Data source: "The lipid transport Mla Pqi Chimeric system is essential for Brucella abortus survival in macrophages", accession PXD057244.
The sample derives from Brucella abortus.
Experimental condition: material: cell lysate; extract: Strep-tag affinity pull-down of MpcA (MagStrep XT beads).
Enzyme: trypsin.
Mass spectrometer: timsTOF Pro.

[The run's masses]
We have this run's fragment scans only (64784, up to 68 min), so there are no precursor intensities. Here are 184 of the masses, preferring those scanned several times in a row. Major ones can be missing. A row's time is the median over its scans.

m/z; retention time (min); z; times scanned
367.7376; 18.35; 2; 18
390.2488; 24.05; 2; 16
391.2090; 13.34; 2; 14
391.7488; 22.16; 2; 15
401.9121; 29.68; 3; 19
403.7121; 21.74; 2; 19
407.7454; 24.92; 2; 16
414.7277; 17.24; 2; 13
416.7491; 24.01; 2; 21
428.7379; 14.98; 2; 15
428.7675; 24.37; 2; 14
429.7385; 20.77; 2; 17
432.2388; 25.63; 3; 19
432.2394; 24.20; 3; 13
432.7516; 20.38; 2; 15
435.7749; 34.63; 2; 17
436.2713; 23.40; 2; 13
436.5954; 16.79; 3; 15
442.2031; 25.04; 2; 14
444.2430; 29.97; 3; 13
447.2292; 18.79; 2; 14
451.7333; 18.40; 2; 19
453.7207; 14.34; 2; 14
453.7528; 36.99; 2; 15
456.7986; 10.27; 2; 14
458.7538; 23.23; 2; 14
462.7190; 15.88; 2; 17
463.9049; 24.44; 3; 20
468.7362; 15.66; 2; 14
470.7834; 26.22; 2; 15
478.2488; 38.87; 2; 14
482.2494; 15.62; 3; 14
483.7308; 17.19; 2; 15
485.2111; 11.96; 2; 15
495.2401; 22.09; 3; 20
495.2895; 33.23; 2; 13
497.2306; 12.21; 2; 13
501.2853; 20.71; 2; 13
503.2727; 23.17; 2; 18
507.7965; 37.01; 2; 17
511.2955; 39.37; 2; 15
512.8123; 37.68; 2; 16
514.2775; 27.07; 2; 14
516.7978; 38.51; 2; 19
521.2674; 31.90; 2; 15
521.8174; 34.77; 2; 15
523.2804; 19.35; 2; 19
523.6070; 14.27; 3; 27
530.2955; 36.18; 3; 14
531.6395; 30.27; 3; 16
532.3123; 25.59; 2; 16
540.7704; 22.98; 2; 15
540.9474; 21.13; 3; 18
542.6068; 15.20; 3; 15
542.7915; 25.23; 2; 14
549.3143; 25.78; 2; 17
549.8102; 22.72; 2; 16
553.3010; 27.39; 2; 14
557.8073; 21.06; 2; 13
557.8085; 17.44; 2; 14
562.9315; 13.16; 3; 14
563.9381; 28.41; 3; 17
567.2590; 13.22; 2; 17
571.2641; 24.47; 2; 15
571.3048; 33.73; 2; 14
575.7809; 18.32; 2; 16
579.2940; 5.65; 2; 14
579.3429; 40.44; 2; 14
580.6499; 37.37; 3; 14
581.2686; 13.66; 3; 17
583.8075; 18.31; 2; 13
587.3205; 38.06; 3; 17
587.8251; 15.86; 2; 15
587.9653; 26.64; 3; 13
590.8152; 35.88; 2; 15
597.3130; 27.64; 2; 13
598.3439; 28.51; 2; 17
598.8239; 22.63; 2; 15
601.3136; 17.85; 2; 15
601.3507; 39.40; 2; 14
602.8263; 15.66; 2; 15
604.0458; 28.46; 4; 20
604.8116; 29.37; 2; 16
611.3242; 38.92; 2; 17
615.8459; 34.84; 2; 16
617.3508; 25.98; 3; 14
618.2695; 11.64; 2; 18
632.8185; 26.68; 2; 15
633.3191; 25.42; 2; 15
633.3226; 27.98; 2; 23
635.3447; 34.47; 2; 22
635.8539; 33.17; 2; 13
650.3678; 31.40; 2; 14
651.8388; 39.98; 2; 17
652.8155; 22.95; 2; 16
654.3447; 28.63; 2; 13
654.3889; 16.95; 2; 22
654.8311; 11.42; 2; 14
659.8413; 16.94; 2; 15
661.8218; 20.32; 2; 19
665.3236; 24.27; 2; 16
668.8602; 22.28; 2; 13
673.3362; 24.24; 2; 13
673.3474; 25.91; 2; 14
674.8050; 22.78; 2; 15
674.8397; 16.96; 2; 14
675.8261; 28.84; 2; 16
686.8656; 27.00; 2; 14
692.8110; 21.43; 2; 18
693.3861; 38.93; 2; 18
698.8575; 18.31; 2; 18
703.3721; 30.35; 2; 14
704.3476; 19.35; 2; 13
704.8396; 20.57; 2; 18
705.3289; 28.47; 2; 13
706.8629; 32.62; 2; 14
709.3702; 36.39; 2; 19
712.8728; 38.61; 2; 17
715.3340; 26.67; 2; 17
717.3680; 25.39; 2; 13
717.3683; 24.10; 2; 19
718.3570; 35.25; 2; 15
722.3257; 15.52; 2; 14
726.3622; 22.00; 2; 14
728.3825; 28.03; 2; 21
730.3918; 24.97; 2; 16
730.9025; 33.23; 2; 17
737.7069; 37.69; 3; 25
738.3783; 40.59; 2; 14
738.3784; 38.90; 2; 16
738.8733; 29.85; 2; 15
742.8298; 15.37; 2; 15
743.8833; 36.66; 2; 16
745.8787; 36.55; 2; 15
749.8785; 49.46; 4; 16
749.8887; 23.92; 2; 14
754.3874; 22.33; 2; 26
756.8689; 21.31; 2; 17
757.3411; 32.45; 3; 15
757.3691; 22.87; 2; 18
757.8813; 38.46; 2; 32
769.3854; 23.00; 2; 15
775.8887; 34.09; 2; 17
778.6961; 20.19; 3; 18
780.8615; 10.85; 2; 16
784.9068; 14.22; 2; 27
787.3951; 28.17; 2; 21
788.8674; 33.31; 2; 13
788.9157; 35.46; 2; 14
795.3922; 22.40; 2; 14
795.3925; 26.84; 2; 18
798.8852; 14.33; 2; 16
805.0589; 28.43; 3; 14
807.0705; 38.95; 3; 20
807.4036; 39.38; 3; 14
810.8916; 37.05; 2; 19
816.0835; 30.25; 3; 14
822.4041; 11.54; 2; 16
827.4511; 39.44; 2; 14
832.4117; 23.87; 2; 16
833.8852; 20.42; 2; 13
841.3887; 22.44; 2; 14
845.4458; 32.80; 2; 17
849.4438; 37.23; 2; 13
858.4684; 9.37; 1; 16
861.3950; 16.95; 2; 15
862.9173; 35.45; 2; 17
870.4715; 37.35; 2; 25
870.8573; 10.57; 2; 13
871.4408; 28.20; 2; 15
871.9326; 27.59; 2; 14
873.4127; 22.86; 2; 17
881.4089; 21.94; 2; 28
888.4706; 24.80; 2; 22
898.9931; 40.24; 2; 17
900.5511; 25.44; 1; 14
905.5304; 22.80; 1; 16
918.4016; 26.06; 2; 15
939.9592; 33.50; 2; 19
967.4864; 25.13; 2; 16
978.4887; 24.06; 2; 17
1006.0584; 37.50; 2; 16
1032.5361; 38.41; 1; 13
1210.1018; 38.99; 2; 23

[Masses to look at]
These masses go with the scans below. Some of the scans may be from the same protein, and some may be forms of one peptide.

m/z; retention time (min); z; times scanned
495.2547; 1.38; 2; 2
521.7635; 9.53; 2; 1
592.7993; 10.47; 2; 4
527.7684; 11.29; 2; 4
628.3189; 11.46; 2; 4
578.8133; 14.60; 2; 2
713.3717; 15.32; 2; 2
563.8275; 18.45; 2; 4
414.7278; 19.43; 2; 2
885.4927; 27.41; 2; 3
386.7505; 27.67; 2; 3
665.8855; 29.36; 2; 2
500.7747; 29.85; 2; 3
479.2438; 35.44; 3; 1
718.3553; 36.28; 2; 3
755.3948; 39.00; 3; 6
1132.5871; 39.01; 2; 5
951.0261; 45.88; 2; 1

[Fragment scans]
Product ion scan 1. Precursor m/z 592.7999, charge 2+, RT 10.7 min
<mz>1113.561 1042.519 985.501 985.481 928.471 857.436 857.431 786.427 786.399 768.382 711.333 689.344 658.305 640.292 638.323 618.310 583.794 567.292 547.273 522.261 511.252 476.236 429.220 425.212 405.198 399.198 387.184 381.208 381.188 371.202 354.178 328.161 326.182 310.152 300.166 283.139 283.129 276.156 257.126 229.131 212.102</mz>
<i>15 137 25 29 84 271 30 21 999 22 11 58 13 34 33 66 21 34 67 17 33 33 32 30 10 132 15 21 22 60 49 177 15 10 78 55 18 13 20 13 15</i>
Proposed peptide: AAGGAAPAAAAEEK
Estimated probability: 99%
Next best: -
Matched peaks: y8+ at 786.399, y9+ at 857.436, b5+ at 328.161, y12+ at 1042.519, b6+ at 399.198, y10+ at 928.471, a5+ at 300.166, y5+ at 547.273, y6+ at 618.310, a6+ at 371.202, y7+ at 689.344, b8+ at 567.292, y4+ at 476.236, int PAAAAE at 511.252, b9+ at 638.323, y9++ at 429.220, y11+ at 985.501, b6-H2O+ at 381.188, y8-H2O+ at 768.382, p-H2O++ at 583.794, b4+ at 257.126, y3-H2O+ at 387.184, y13+ at 1113.561, a4+ at 229.131, y2+ at 276.156, y3+ at 405.198, b5-H2O+ at 310.152

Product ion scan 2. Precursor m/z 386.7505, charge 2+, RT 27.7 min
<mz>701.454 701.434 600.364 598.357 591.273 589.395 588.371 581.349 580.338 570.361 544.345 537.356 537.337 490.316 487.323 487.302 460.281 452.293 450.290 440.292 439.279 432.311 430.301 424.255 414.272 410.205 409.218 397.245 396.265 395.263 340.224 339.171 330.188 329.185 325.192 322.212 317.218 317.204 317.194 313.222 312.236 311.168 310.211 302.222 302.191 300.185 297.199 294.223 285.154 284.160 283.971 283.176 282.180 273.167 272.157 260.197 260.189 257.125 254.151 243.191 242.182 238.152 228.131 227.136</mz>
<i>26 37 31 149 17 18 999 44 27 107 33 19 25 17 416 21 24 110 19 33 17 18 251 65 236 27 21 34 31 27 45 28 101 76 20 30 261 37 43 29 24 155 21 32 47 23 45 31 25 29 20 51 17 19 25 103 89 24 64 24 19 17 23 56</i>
Proposed peptide: ALTGLGLK
Estimated probability: 99%
Next best: -
Matched peaks: y6+ at 588.371, y5+ at 487.323, y3+ at 317.218, y4+ at 430.301, y6-H2O+ at 570.361, y2+ at 260.197, y7+ at 701.454

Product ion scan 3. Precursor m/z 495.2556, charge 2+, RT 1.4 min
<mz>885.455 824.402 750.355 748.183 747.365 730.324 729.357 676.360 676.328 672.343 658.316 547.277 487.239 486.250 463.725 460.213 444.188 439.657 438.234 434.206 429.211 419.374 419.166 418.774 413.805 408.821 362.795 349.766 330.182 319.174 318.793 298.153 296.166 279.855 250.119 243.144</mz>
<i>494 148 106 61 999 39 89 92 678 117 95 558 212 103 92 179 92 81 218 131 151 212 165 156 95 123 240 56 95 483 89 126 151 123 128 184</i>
Proposed peptide: NKAELDGSR
Estimated probability: 99%
Next best: -
Matched peaks: y7+ at 747.365, y6+ at 676.328, y3+ at 319.174, y8++ at 438.234, b2+ at 243.144, y4+ at 434.206, p-H2O++ at 486.250, y6-H2O+ at 658.316, y7-H2O+ at 729.357

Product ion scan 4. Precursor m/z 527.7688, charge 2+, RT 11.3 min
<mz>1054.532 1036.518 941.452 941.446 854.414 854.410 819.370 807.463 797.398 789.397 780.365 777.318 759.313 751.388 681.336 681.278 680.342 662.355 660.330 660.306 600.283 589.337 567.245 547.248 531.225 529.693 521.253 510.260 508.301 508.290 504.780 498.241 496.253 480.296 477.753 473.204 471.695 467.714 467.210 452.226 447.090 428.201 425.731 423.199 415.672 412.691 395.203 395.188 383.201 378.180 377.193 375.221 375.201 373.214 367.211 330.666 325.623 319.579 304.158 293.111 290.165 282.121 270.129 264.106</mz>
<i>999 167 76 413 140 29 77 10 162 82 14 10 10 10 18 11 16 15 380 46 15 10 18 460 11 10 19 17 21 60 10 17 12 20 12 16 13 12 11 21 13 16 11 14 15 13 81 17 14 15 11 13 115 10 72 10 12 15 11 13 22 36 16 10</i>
Proposed peptide: LSGHLGDAER
Estimated probability: 99%
Next best: -
Matched peaks: p+ at 1054.532, y5+ at 547.248, y9+ at 941.446, y6+ at 660.330, y7+ at 797.398, y3+ at 375.201, b4+ at 395.203, a4+ at 367.211, b5+ at 508.290, int SGH at 282.121, y8+ at 854.410, a5+ at 480.296, b7+ at 680.342, y4-NH3+ at 473.204, y7-NH3+ at 780.365, int HLGD at 423.199, y2+ at 304.158, b4-H2O+ at 377.193, y6++ at 330.666, b8+ at 751.388

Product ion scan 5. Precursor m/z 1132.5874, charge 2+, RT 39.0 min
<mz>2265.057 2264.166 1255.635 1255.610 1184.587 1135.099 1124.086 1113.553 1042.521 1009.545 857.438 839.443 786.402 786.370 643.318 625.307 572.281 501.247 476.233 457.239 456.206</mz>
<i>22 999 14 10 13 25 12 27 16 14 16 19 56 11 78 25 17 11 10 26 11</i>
Against scan 1, the neutral mass is about 1079.57 Da heavier. The peaks in common include scan 1's y4+, y8+, y9+, y12+ and y13+.
Proposed peptide: WGVSAAAPVAVAAAGGAAPAAAAEEK
Estimated probability: 90%
Next best: -
Matched peaks: p+ at 2264.166, b7+ at 643.318, y8+ at 786.402, y13+ at 1113.553, b7-H2O+ at 625.307, b9+ at 839.443, b6+ at 572.281, y12+ at 1042.521, y9+ at 857.438, b11+ at 1009.545, y15+ at 1255.635, y14+ at 1184.587, p-NH3++ at 1124.086, b5+ at 501.247, y4+ at 476.233

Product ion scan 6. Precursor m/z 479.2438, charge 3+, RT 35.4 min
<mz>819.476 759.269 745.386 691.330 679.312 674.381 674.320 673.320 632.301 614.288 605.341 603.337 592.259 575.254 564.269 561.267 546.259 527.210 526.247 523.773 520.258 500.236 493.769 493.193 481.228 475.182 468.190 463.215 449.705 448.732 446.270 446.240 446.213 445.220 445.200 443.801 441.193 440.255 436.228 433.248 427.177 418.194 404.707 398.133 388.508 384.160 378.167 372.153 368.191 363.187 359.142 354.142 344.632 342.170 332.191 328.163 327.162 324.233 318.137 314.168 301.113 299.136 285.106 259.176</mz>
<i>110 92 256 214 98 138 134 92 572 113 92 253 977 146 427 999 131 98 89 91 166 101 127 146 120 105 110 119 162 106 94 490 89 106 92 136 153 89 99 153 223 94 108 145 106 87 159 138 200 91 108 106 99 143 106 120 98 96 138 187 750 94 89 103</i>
Proposed peptide: TEFDVVLADGGANK
Estimated probability: 99%
Next best: -
Matched peaks: y6+ at 561.267, b5+ at 592.259, int ADGG at 301.113, y7+ at 632.301, y5+ at 446.240, a5+ at 564.269, y8+ at 745.386, b6+ at 691.330, b3+ at 378.167, b4+ at 493.193, y7-H2O+ at 614.288, y3+ at 332.191, b4-H2O+ at 475.182, b6-H2O+ at 673.320

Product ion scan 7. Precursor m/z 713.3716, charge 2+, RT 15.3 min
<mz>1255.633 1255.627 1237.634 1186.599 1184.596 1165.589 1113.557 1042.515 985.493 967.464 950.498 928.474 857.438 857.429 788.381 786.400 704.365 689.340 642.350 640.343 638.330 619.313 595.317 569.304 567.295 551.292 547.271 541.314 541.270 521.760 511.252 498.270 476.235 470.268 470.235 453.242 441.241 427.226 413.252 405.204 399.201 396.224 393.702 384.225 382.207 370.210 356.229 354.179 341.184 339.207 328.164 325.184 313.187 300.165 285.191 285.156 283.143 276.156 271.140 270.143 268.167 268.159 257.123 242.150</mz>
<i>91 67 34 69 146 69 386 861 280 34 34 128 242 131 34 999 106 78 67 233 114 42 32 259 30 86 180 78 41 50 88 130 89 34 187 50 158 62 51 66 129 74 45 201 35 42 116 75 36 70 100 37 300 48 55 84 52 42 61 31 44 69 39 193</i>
Relative to scan 1, this peptide measures about 241.14 Da heavier. Recurring here: scan 1's y5+, y7+, y8+, y9+, y10+, y11+, y12+ and y13+. Shifted by that mass: that scan's b4+ to 498.270 (b7+ here), b5+ to 569.304 (b8+ here), b6+ to 640.343 (b9+ here).
Proposed peptide: AVAAAGGAAPAAAAEEK
Estimated probability: 99%
Next best: -
Matched peaks: y8+ at 786.400, y12+ at 1042.515, y13+ at 1113.557, b4+ at 313.187, y11+ at 985.493, b8+ at 569.304, y9+ at 857.438, b9+ at 640.343, b5+ at 384.225, b3+ at 242.150, y5+ at 547.271, b6+ at 441.241, y14+ at 1184.596, b7+ at 498.270, y10+ at 928.474, a5+ at 356.229, p-H2O++ at 704.365, y4+ at 476.235, int PAAAAE at 511.252, b8-H2O+ at 551.292, int AAAA at 285.156, y7+ at 689.340, y15+ at 1255.627, y3+ at 405.204, int AAAG at 271.140, a4+ at 285.191, a6+ at 413.252, y12++ at 521.760, y8++ at 393.702, y2+ at 276.156, y15-H2O++ at 619.313, int AAGG at 257.123, int PAAAA at 382.207, b13+ at 950.498, y15-H2O+ at 1237.634, a7+ at 470.268

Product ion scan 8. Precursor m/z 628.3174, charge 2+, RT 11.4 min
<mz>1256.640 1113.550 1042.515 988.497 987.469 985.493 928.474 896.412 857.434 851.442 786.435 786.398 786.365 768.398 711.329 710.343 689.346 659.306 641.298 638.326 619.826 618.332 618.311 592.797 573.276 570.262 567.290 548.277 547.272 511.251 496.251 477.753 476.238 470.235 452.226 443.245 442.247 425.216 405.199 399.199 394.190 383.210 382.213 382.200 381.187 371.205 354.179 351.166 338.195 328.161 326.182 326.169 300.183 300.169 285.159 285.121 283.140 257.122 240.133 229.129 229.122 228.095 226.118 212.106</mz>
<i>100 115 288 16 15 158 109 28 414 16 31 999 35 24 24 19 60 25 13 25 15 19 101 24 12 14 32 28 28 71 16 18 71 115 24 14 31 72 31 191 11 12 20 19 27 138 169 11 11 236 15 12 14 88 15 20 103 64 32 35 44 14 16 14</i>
Compared with scan 1, this peptide measures about 71.04 Da heavier. Recurring here: scan 1's y6+, y7+, y8+, y9+, y10+, y11+, y12+ and y13+. Shifted by that mass: scan 1's b4+ to 328.161 (b5+ here), b5+ to 399.199 (b6+ here), b6+ to 470.235 (b7+ here), b8+ to 638.326 (b9+ here).
Proposed peptide: AAAGGAAPAAAAEEK
Estimated probability: 99%
Next best: -
Matched peaks: y8+ at 786.398, y9+ at 857.434, y12+ at 1042.515, b5+ at 328.161, b6+ at 399.199, y11+ at 985.493, a6+ at 371.205, b7+ at 470.235, y13+ at 1113.550, y10+ at 928.474, y6+ at 618.311, a5+ at 300.169, y4+ at 476.238, int PAAAAE at 511.251, int AAGG at 257.122, y7+ at 689.346, int AAP at 240.133, b8+ at 567.290, y3+ at 405.199, y13-H2O++ at 548.277, y5+ at 547.272, b6-H2O+ at 381.187, b9+ at 638.326, y14++ at 592.797, y8-H2O+ at 768.398, b7-H2O+ at 452.226, b12+ at 851.442

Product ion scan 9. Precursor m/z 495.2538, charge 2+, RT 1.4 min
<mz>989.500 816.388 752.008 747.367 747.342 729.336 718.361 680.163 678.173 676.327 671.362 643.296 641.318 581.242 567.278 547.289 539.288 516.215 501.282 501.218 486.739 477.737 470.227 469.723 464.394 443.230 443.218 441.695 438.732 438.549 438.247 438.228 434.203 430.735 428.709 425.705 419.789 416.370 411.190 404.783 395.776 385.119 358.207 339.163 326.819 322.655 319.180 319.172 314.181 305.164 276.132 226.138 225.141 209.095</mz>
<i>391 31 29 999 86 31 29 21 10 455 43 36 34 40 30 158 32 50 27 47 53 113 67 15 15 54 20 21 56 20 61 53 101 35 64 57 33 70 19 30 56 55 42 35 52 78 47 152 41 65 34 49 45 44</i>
The same precursor as scan 3 and at about the same time. The peaks in common include scan 3's y3+, y4+, y6+, y7+ and y8++.
Proposed peptide: NKAELDGSR
Estimated probability: 99%
Next best: -
Matched peaks: y7+ at 747.367, y6+ at 676.327, p+ at 989.500, y5+ at 547.289, y3+ at 319.172, y4+ at 434.203, y8++ isotope at 438.732, b4+ at 443.230, y8++ at 438.228, p-NH3++ at 486.739, b3+ at 314.181, b5-NH3+ at 539.288

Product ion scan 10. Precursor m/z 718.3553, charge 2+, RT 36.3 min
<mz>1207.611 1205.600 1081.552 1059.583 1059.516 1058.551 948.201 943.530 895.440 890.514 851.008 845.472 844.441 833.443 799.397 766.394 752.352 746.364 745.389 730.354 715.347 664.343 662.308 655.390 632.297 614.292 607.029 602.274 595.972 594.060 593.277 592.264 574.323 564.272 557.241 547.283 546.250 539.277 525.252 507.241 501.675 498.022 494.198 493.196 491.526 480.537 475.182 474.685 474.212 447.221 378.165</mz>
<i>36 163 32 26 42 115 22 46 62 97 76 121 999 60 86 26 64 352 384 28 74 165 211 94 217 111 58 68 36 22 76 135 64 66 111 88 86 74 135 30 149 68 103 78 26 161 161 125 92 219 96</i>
Same neutral mass as scan 6, at another charge. Recurring here: scan 6's b3+, b4+, b5+, y7+ and y8+.
Proposed peptide: TEFDVVLADGGANK
Estimated probability: 90%
Next best: -
Matched peaks: y9+ at 844.441, y8+ at 745.389, y7+ at 632.297, y12+ at 1205.600, b4-H2O+ at 475.182, b5+ at 592.264, y11+ at 1058.551, y7-H2O+ at 614.292, b3+ at 378.165, b4+ at 493.196, a5+ at 564.272, y10+ at 943.530

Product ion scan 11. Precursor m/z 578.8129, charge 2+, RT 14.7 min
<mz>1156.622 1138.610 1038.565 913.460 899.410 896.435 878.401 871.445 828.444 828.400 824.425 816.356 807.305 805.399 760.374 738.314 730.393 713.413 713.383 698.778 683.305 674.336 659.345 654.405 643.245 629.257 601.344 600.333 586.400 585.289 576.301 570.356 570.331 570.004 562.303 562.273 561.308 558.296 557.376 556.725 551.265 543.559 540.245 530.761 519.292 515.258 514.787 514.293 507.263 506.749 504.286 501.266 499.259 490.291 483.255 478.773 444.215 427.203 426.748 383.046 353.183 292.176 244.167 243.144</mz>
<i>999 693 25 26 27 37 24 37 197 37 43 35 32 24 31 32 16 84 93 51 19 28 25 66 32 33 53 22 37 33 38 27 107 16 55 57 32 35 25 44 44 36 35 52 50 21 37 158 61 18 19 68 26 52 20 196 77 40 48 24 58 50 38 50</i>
Proposed peptide: EAKDLVEGAPK
Estimated probability: 99%
Next best: -
Matched peaks: p+ at 1156.622, y8+ at 828.444, y9++ at 478.773, y10++ at 514.293, y7+ at 713.413, y5+ at 501.266, y2+ at 244.167, b9-NH3+ at 896.435, b9+ at 913.460, y6+ at 600.333, y5-H2O+ at 483.255

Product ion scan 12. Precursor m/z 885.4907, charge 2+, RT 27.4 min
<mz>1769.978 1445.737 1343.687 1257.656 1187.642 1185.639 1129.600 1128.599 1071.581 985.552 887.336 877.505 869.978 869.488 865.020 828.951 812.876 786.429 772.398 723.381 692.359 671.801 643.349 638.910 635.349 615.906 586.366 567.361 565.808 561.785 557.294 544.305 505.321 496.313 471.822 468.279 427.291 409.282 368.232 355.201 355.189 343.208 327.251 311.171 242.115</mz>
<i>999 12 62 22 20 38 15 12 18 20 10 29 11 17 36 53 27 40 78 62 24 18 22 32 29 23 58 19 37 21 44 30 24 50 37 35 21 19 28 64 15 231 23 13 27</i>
Proposed peptide: LIVTSAGGSVIEGKDPAR
Estimated probability: 99%
Next best: -
Matched peaks: p+ at 1769.978, y3+ at 343.208, y7+ at 772.398, y14+ at 1343.687, y17++ at 828.951, b5-H2O+ at 496.313, b9+ at 786.429, y12+ at 1185.639, y6+ at 643.349, b4+ at 427.291, b4-H2O+ at 409.282, y10+ at 1071.581, y11+ isotope at 1129.600, y11+ at 1128.599

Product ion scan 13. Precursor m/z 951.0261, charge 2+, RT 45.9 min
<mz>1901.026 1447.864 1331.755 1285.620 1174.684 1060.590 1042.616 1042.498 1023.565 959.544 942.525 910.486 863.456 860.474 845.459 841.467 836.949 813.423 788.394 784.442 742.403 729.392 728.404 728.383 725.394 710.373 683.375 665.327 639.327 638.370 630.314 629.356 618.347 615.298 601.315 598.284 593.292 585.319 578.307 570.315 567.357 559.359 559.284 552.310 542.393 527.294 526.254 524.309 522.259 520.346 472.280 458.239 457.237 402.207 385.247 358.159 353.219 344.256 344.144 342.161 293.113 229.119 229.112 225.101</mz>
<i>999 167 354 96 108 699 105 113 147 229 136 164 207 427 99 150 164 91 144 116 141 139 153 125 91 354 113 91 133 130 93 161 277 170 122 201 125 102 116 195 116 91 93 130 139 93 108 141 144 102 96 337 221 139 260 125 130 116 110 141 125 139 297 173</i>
Proposed peptide: IVEDLSALTVLEAAELSK
Estimated probability: 90%
Next best: -
Matched peaks: y10+ at 1060.590, y8+ at 860.474, b7-H2O+ at 710.373, y13+ at 1331.755, y6+ at 618.347, int LSAL at 385.247, y9+ at 959.544, b5+ at 570.315, b8+ at 841.467, b10-H2O+ at 1023.565, b9+ at 942.525, b5-H2O+ at 552.310, int EDL at 358.159, b7+ at 728.383, y6-NH3+ at 601.315, int VED at 344.144

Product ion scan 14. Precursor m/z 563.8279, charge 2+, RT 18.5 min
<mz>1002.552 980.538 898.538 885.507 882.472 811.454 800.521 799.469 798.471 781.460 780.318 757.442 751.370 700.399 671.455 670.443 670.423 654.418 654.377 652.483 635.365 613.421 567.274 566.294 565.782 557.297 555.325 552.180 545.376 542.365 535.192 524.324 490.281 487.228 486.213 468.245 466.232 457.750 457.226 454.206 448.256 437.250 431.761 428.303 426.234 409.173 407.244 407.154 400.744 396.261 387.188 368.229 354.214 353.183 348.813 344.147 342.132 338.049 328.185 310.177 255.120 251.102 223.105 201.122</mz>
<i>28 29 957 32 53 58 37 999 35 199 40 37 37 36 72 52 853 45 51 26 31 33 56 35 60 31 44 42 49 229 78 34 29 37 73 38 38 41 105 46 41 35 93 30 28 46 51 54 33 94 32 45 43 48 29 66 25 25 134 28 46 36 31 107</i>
Proposed peptide: DLVEGAPKAVK
Estimated probability: 99%
Next best: -
Matched peaks: y8+ at 799.469, y9+ at 898.538, y7+ at 670.423, y5+ at 542.365, y8-H2O+ at 781.460, b3+ at 328.185, a2+ at 201.122, b4+ at 457.226, int PKAV at 396.261, b6-H2O+ at 567.274, int APKA at 368.229, int GAPK at 354.214, b10+ at 980.538, b3-H2O+ at 310.177

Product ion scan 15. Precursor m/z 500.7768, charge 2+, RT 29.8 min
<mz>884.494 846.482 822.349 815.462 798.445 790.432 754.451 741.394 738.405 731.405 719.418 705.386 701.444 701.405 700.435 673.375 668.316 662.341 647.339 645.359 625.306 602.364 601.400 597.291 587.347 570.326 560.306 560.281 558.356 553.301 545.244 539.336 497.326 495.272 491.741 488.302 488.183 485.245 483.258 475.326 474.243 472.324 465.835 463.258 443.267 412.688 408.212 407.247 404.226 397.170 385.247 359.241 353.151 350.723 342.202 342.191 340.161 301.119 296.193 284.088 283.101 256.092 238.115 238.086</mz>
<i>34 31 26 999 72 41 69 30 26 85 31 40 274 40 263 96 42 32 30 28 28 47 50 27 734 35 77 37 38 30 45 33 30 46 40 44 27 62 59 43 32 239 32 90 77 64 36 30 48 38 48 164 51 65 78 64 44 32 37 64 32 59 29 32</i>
Proposed peptide: GQDIDILAR
Estimated probability: 99%
Next best: -
Matched peaks: y7+ at 815.462, y5+ at 587.347, y6+ at 700.435, y4+ at 472.324, y3+ at 359.241, y8-H2O++ at 463.258, y6-NH3++ at 342.202, y7-NH3+ at 798.445, y6++ at 350.723, b3-NH3+ at 284.088, b4-NH3+ at 397.170, y5-NH3+ at 570.326, b3-H2O+ at 283.101, b3+ at 301.119

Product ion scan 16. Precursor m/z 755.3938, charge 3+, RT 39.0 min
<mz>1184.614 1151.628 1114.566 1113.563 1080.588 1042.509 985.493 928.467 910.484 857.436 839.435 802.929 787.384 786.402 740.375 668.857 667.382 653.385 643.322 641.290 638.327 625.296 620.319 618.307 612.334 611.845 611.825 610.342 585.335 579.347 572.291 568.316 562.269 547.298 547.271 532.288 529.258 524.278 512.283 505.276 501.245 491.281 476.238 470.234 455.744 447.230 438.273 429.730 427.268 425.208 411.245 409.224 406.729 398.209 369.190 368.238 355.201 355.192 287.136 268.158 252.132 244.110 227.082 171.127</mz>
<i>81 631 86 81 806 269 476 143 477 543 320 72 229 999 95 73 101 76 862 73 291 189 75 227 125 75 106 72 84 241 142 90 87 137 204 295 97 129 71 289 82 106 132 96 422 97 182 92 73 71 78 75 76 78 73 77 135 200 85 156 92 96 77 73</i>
Same neutral mass as scan 5, at another charge and at about the same time. The peaks in common include that scan's b6+, b7+, b9+, y4+, y8+, y9+, y12+ and y13+.
Proposed peptide: WGVSAAAPVAVAAAGGAAPAAAAEEK
Estimated probability: 99%
Next best: -
Matched peaks: y8+ at 786.402, b7+ at 643.322, b12+ at 1080.588, b13+ at 1151.628, y9+ at 857.436, b10+ at 910.484, y11+ at 985.493, y10-H2O++ at 455.744, b9+ at 839.435, y12+ at 1042.509, y6+ at 618.307, y5+ at 547.271, int PVAVA at 438.273, y10+ at 928.467, b6+ at 572.291, y4+ at 476.238, y5-H2O+ at 529.258, b2+ at 244.110, b8+ at 740.375, y13+ isotope at 1114.566, b5+ at 501.245, y13+ at 1113.563, y16-H2O++ at 668.857, y19-NH3++ at 802.929

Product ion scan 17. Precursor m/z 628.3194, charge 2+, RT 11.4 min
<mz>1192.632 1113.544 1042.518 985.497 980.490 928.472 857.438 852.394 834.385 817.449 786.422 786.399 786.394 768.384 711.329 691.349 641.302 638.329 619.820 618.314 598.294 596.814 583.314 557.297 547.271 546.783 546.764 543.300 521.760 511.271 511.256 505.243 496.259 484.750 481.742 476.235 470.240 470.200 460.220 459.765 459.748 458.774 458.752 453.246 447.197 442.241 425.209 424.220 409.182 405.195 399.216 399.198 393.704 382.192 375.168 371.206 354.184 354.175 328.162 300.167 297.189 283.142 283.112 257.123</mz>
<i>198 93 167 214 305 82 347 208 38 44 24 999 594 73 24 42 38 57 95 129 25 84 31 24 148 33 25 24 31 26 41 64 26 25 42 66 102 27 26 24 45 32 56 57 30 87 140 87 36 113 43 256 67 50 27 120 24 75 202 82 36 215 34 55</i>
Same precursor as scan 8 and at about the same time. Shared peaks include that scan's y5+, y6+, y8+, y9+, y10+, y11+, y12+ and y13+.
Proposed peptide: AAAGGAAPAAAAEEK
Estimated probability: 99%
Next best: -
Matched peaks: y8+ at 786.399, y9+ at 857.438, b13+ at 980.490, b6+ at 399.198, y11+ at 985.497, b5+ at 328.162, y12+ at 1042.518, y5+ at 547.271, y6+ at 618.314, a6+ at 371.206, y3+ at 405.195, b7+ at 470.240, y13+ at 1113.544, a7+ at 442.241, a5+ at 300.167, y10+ at 928.472, y8-H2O+ at 768.384, y8++ at 393.704, y4+ at 476.235, b9+ at 638.329, int AAGG at 257.123, b10-H2O+ at 691.349, y12++ at 521.760

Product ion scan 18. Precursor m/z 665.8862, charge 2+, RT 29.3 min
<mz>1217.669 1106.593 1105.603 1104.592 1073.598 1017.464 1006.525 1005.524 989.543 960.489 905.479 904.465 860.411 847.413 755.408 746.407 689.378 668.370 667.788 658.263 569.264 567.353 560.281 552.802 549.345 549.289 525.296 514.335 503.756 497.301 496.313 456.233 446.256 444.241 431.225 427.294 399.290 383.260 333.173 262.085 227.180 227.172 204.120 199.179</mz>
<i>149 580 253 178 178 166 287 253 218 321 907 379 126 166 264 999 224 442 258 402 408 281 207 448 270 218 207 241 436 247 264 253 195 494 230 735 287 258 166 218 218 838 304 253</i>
Relative to scan 12, the neutral mass is about 439.21 Da lighter. Shared peaks include scan 12's b4+. Shifted by that mass: that scan's y11+ to 689.378 (y7+ here), y14+ to 904.465 (y10+ here).
Proposed peptide: LIVTSAGGSVIEGK
Estimated probability: 99%
Next best: -
Matched peaks: y8+ at 746.407, b2+ at 227.172, b4+ at 427.294, y12++ at 552.802, y10+ at 904.465, y11+ isotope at 1006.525, b6-H2O+ at 567.353, b5-H2O+ at 496.313, a2+ at 199.179, y11+ at 1005.524, y7+ at 689.378, y4+ at 446.256, y12+ at 1104.592, y3+ at 333.173, y13+ at 1217.669

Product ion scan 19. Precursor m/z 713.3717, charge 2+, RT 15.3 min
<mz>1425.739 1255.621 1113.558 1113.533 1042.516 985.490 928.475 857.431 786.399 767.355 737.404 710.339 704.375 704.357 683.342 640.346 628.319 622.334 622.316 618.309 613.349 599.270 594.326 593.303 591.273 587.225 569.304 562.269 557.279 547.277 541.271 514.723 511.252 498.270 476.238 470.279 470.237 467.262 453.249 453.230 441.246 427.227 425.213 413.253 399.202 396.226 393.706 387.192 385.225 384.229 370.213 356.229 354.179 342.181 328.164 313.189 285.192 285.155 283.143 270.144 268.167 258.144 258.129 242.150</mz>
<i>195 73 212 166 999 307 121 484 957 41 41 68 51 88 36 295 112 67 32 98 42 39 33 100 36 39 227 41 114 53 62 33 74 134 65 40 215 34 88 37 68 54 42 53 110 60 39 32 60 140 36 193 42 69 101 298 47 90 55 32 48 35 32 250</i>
The same precursor as scan 7 and at about the same time. Shared peaks include scan 7's y8+, y8++, y9+, y10+, y11+, y12+, y13+ and y15+.
Proposed peptide: AVAAAGGAAPAAAAEEK
Estimated probability: 99%
Next best: -
Matched peaks: y12+ at 1042.516, y8+ at 786.399, y9+ at 857.431, y11+ at 985.490, b4+ at 313.189, b9+ at 640.346, b3+ at 242.150, b8+ at 569.304, y13+ at 1113.558, p+ at 1425.739, a5+ at 356.229, b5+ at 384.229, b7+ at 498.270, y10+ at 928.475, y13++ at 557.279, y15++ at 628.319, y6+ at 618.309, int AAAA at 285.155, p-H2O++ at 704.357, int PAAAAE at 511.252, y15+ at 1255.621, b6+ at 441.246, b9-H2O+ at 622.334, y4+ at 476.238, a6+ at 413.253, y5+ at 547.277, a4+ at 285.192, b10+ at 737.404, y8++ at 393.706, y2-H2O+ at 258.144, y3-H2O+ at 387.192

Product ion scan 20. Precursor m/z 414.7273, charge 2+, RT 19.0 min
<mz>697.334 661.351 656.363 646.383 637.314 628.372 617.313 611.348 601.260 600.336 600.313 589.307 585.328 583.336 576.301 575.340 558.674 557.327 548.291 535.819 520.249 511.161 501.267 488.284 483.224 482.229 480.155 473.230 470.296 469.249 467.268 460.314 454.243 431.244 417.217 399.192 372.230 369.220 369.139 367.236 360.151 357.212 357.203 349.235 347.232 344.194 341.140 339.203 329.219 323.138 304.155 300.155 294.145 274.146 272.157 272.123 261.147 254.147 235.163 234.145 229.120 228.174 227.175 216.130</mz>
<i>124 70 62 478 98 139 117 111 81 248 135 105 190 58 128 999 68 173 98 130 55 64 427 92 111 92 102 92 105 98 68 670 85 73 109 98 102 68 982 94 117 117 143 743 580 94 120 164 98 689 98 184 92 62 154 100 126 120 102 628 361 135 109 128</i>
Compared with scan 14, this peptide measures about 298.20 Da lighter. Moved by the same mass: scan 14's y7+ to 372.230 (y4+ here), y8+ to 501.267 (y5+ here), y9+ to 600.336 (y6+ here).
Proposed peptide: DLVEGAPK
Estimated probability: 90%
Next best: -
Matched peaks: y5+ at 501.267, b2+ at 229.120, y6+ at 600.336, y7++ at 357.212, y4+ at 372.230

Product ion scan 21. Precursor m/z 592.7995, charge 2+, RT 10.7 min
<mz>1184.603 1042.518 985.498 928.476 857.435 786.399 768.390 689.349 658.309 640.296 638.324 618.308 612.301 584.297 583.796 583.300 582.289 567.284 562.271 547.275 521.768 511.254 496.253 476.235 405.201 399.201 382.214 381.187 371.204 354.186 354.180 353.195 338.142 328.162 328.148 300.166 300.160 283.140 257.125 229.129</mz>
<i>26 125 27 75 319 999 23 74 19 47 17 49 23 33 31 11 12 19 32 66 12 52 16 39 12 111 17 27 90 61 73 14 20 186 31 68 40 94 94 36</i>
The same precursor as scan 1 and at about the same time. Recurring here: scan 1's y5+, y6+, y7+, y8+, y9+, y10+, y11+ and y12+.
Proposed peptide: AAGGAAPAAAAEEK
Estimated probability: 99%
Next best: -
Matched peaks: y8+ at 786.399, y9+ at 857.435, b5+ at 328.162, y12+ at 1042.518, b6+ at 399.201, b4+ at 257.125, a6+ at 371.204, y10+ at 928.476, y7+ at 689.349, a5+ at 300.166, y5+ at 547.275, int PAAAAE at 511.254, y6+ at 618.308, y4+ at 476.235, a4+ at 229.129, p-H2O++ isotope at 584.297, p-H2O++ at 583.796, b6-H2O+ at 381.187, y11+ at 985.498, y8-H2O+ at 768.390, b8+ at 567.284, b9+ at 638.324, b7+ at 496.253, y12++ at 521.768, y3+ at 405.201

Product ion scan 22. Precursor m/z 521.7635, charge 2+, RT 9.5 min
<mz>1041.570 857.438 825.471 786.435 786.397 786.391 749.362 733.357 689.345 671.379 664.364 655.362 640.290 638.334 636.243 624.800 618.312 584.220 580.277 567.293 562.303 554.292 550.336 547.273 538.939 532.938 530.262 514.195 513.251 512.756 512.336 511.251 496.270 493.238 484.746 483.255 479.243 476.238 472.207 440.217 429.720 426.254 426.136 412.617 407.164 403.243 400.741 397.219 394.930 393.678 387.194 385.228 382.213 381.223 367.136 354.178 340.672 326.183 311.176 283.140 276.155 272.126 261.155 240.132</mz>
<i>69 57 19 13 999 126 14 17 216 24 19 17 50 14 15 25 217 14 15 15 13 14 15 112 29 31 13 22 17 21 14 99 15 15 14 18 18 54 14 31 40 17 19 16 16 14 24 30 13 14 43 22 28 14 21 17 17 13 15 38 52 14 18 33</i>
Compared with scan 21, the neutral mass is about 142.07 Da lighter. Shared peaks include that scan's y4+, y5+, y6+, y7+, y8+ and y9+. Moved by the same mass: that scan's b7+ to 354.178 (b5+ here).
Proposed peptide: GGAAPAAAAEEK
Estimated probability: 99%
Next best: -
Matched peaks: y8+ at 786.397, y6+ at 618.312, y7+ at 689.345, y5+ at 547.273, int PAAAAE at 511.251, y9+ at 857.438, y4+ at 476.238, y2+ at 276.155, y3-H2O+ at 387.194, int AAP at 240.132, p-H2O++ at 512.756, b5+ at 354.178, p-NH3++ at 513.251, b8+ at 567.293, y11-NH3++ at 484.746, b10-H2O+ at 749.362, int AAE at 272.126, b9+ at 638.334, a5+ at 326.183

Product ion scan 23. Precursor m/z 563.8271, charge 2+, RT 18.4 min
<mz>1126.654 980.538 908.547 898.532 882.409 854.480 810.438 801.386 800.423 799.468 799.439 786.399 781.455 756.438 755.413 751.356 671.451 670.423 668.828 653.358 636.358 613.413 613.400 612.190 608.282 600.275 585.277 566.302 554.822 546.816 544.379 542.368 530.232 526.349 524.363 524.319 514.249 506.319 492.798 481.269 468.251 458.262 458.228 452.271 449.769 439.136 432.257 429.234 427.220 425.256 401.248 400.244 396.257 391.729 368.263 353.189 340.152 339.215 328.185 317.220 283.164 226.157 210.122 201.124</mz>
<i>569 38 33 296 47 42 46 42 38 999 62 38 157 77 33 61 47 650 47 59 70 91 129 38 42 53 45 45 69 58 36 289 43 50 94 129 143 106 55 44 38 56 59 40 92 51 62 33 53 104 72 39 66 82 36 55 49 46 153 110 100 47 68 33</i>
The same precursor as scan 14 and at about the same time. Shared peaks include that scan's b3+, b10+, y5+, y7+, y8+ and y9+.
Proposed peptide: DLVEGAPKAVK
Estimated probability: 99%
Next best: -
Matched peaks: y8+ at 799.468, y7+ at 670.423, y9+ at 898.532, y5+ at 542.368, y8-H2O+ at 781.455, b3+ at 328.185, b5+ at 514.249, y6+ at 613.400, y3+ at 317.220, y10++ at 506.319, y9++ at 449.769, y8-NH3++ at 391.729, p-H2O++ at 554.822, int PKAV at 396.257, b8+ at 810.438, b6+ at 585.277, y8++ at 400.244, b10+ at 980.538, a2+ at 201.124

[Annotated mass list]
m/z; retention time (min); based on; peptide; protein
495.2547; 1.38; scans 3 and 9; NKAELDGSR; Aminopeptidase P (Q57C91)
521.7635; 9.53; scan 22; GGAAPAAAAEEK; rplL
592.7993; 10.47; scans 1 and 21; AAGGAAPAAAAEEK; rplL
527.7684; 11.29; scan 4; LSGHLGDAER; Aminopeptidase P (Q57C91)
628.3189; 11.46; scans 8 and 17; AAAGGAAPAAAAEEK; rplL
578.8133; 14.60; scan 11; EAKDLVEGAPK; rplL
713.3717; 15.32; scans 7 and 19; AVAAAGGAAPAAAAEEK; rplL
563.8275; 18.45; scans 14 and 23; DLVEGAPKAVK; rplL
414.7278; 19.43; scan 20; DLVEGAPK; rplL
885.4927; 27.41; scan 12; LIVTSAGGSVIEGKDPAR; Aminopeptidase P (Q57C91)
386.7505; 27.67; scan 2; ALTGLGLK; rplL
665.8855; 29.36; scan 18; LIVTSAGGSVIEGK; Aminopeptidase P (Q57C91)
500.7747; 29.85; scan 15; GQDIDILAR; Aminopeptidase P (Q57C91)
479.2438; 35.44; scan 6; TEFDVVLADGGANK; rplL
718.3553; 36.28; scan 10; TEFDVVLADGGANK; rplL
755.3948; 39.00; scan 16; WGVSAAAPVAVAAAGGAAPAAAAEEK; rplL
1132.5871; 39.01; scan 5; WGVSAAAPVAVAAAGGAAPAAAAEEK; rplL
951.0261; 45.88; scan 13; IVEDLSALTVLEAAELSK; rplL

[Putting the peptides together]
- Scans 1, 2, 5, 6, 7, 8, 10, 11, 13, 14, 16, 17, 19, 20, 21, 22 and 23: 11 peptides of Large ribosomal subunit protein bL12 (rplL, P0A470). These scans cover residues 7-24, 30-69 and 78-99 of its 124 residues.
- Scans 3, 4, 9, 12, 15 and 18: 5 peptides of Aminopeptidase P (BruAb1_1413, Q57C91). These scans cover residues 291-308, 315-323, 461-469 and 589-598 of its 608 residues.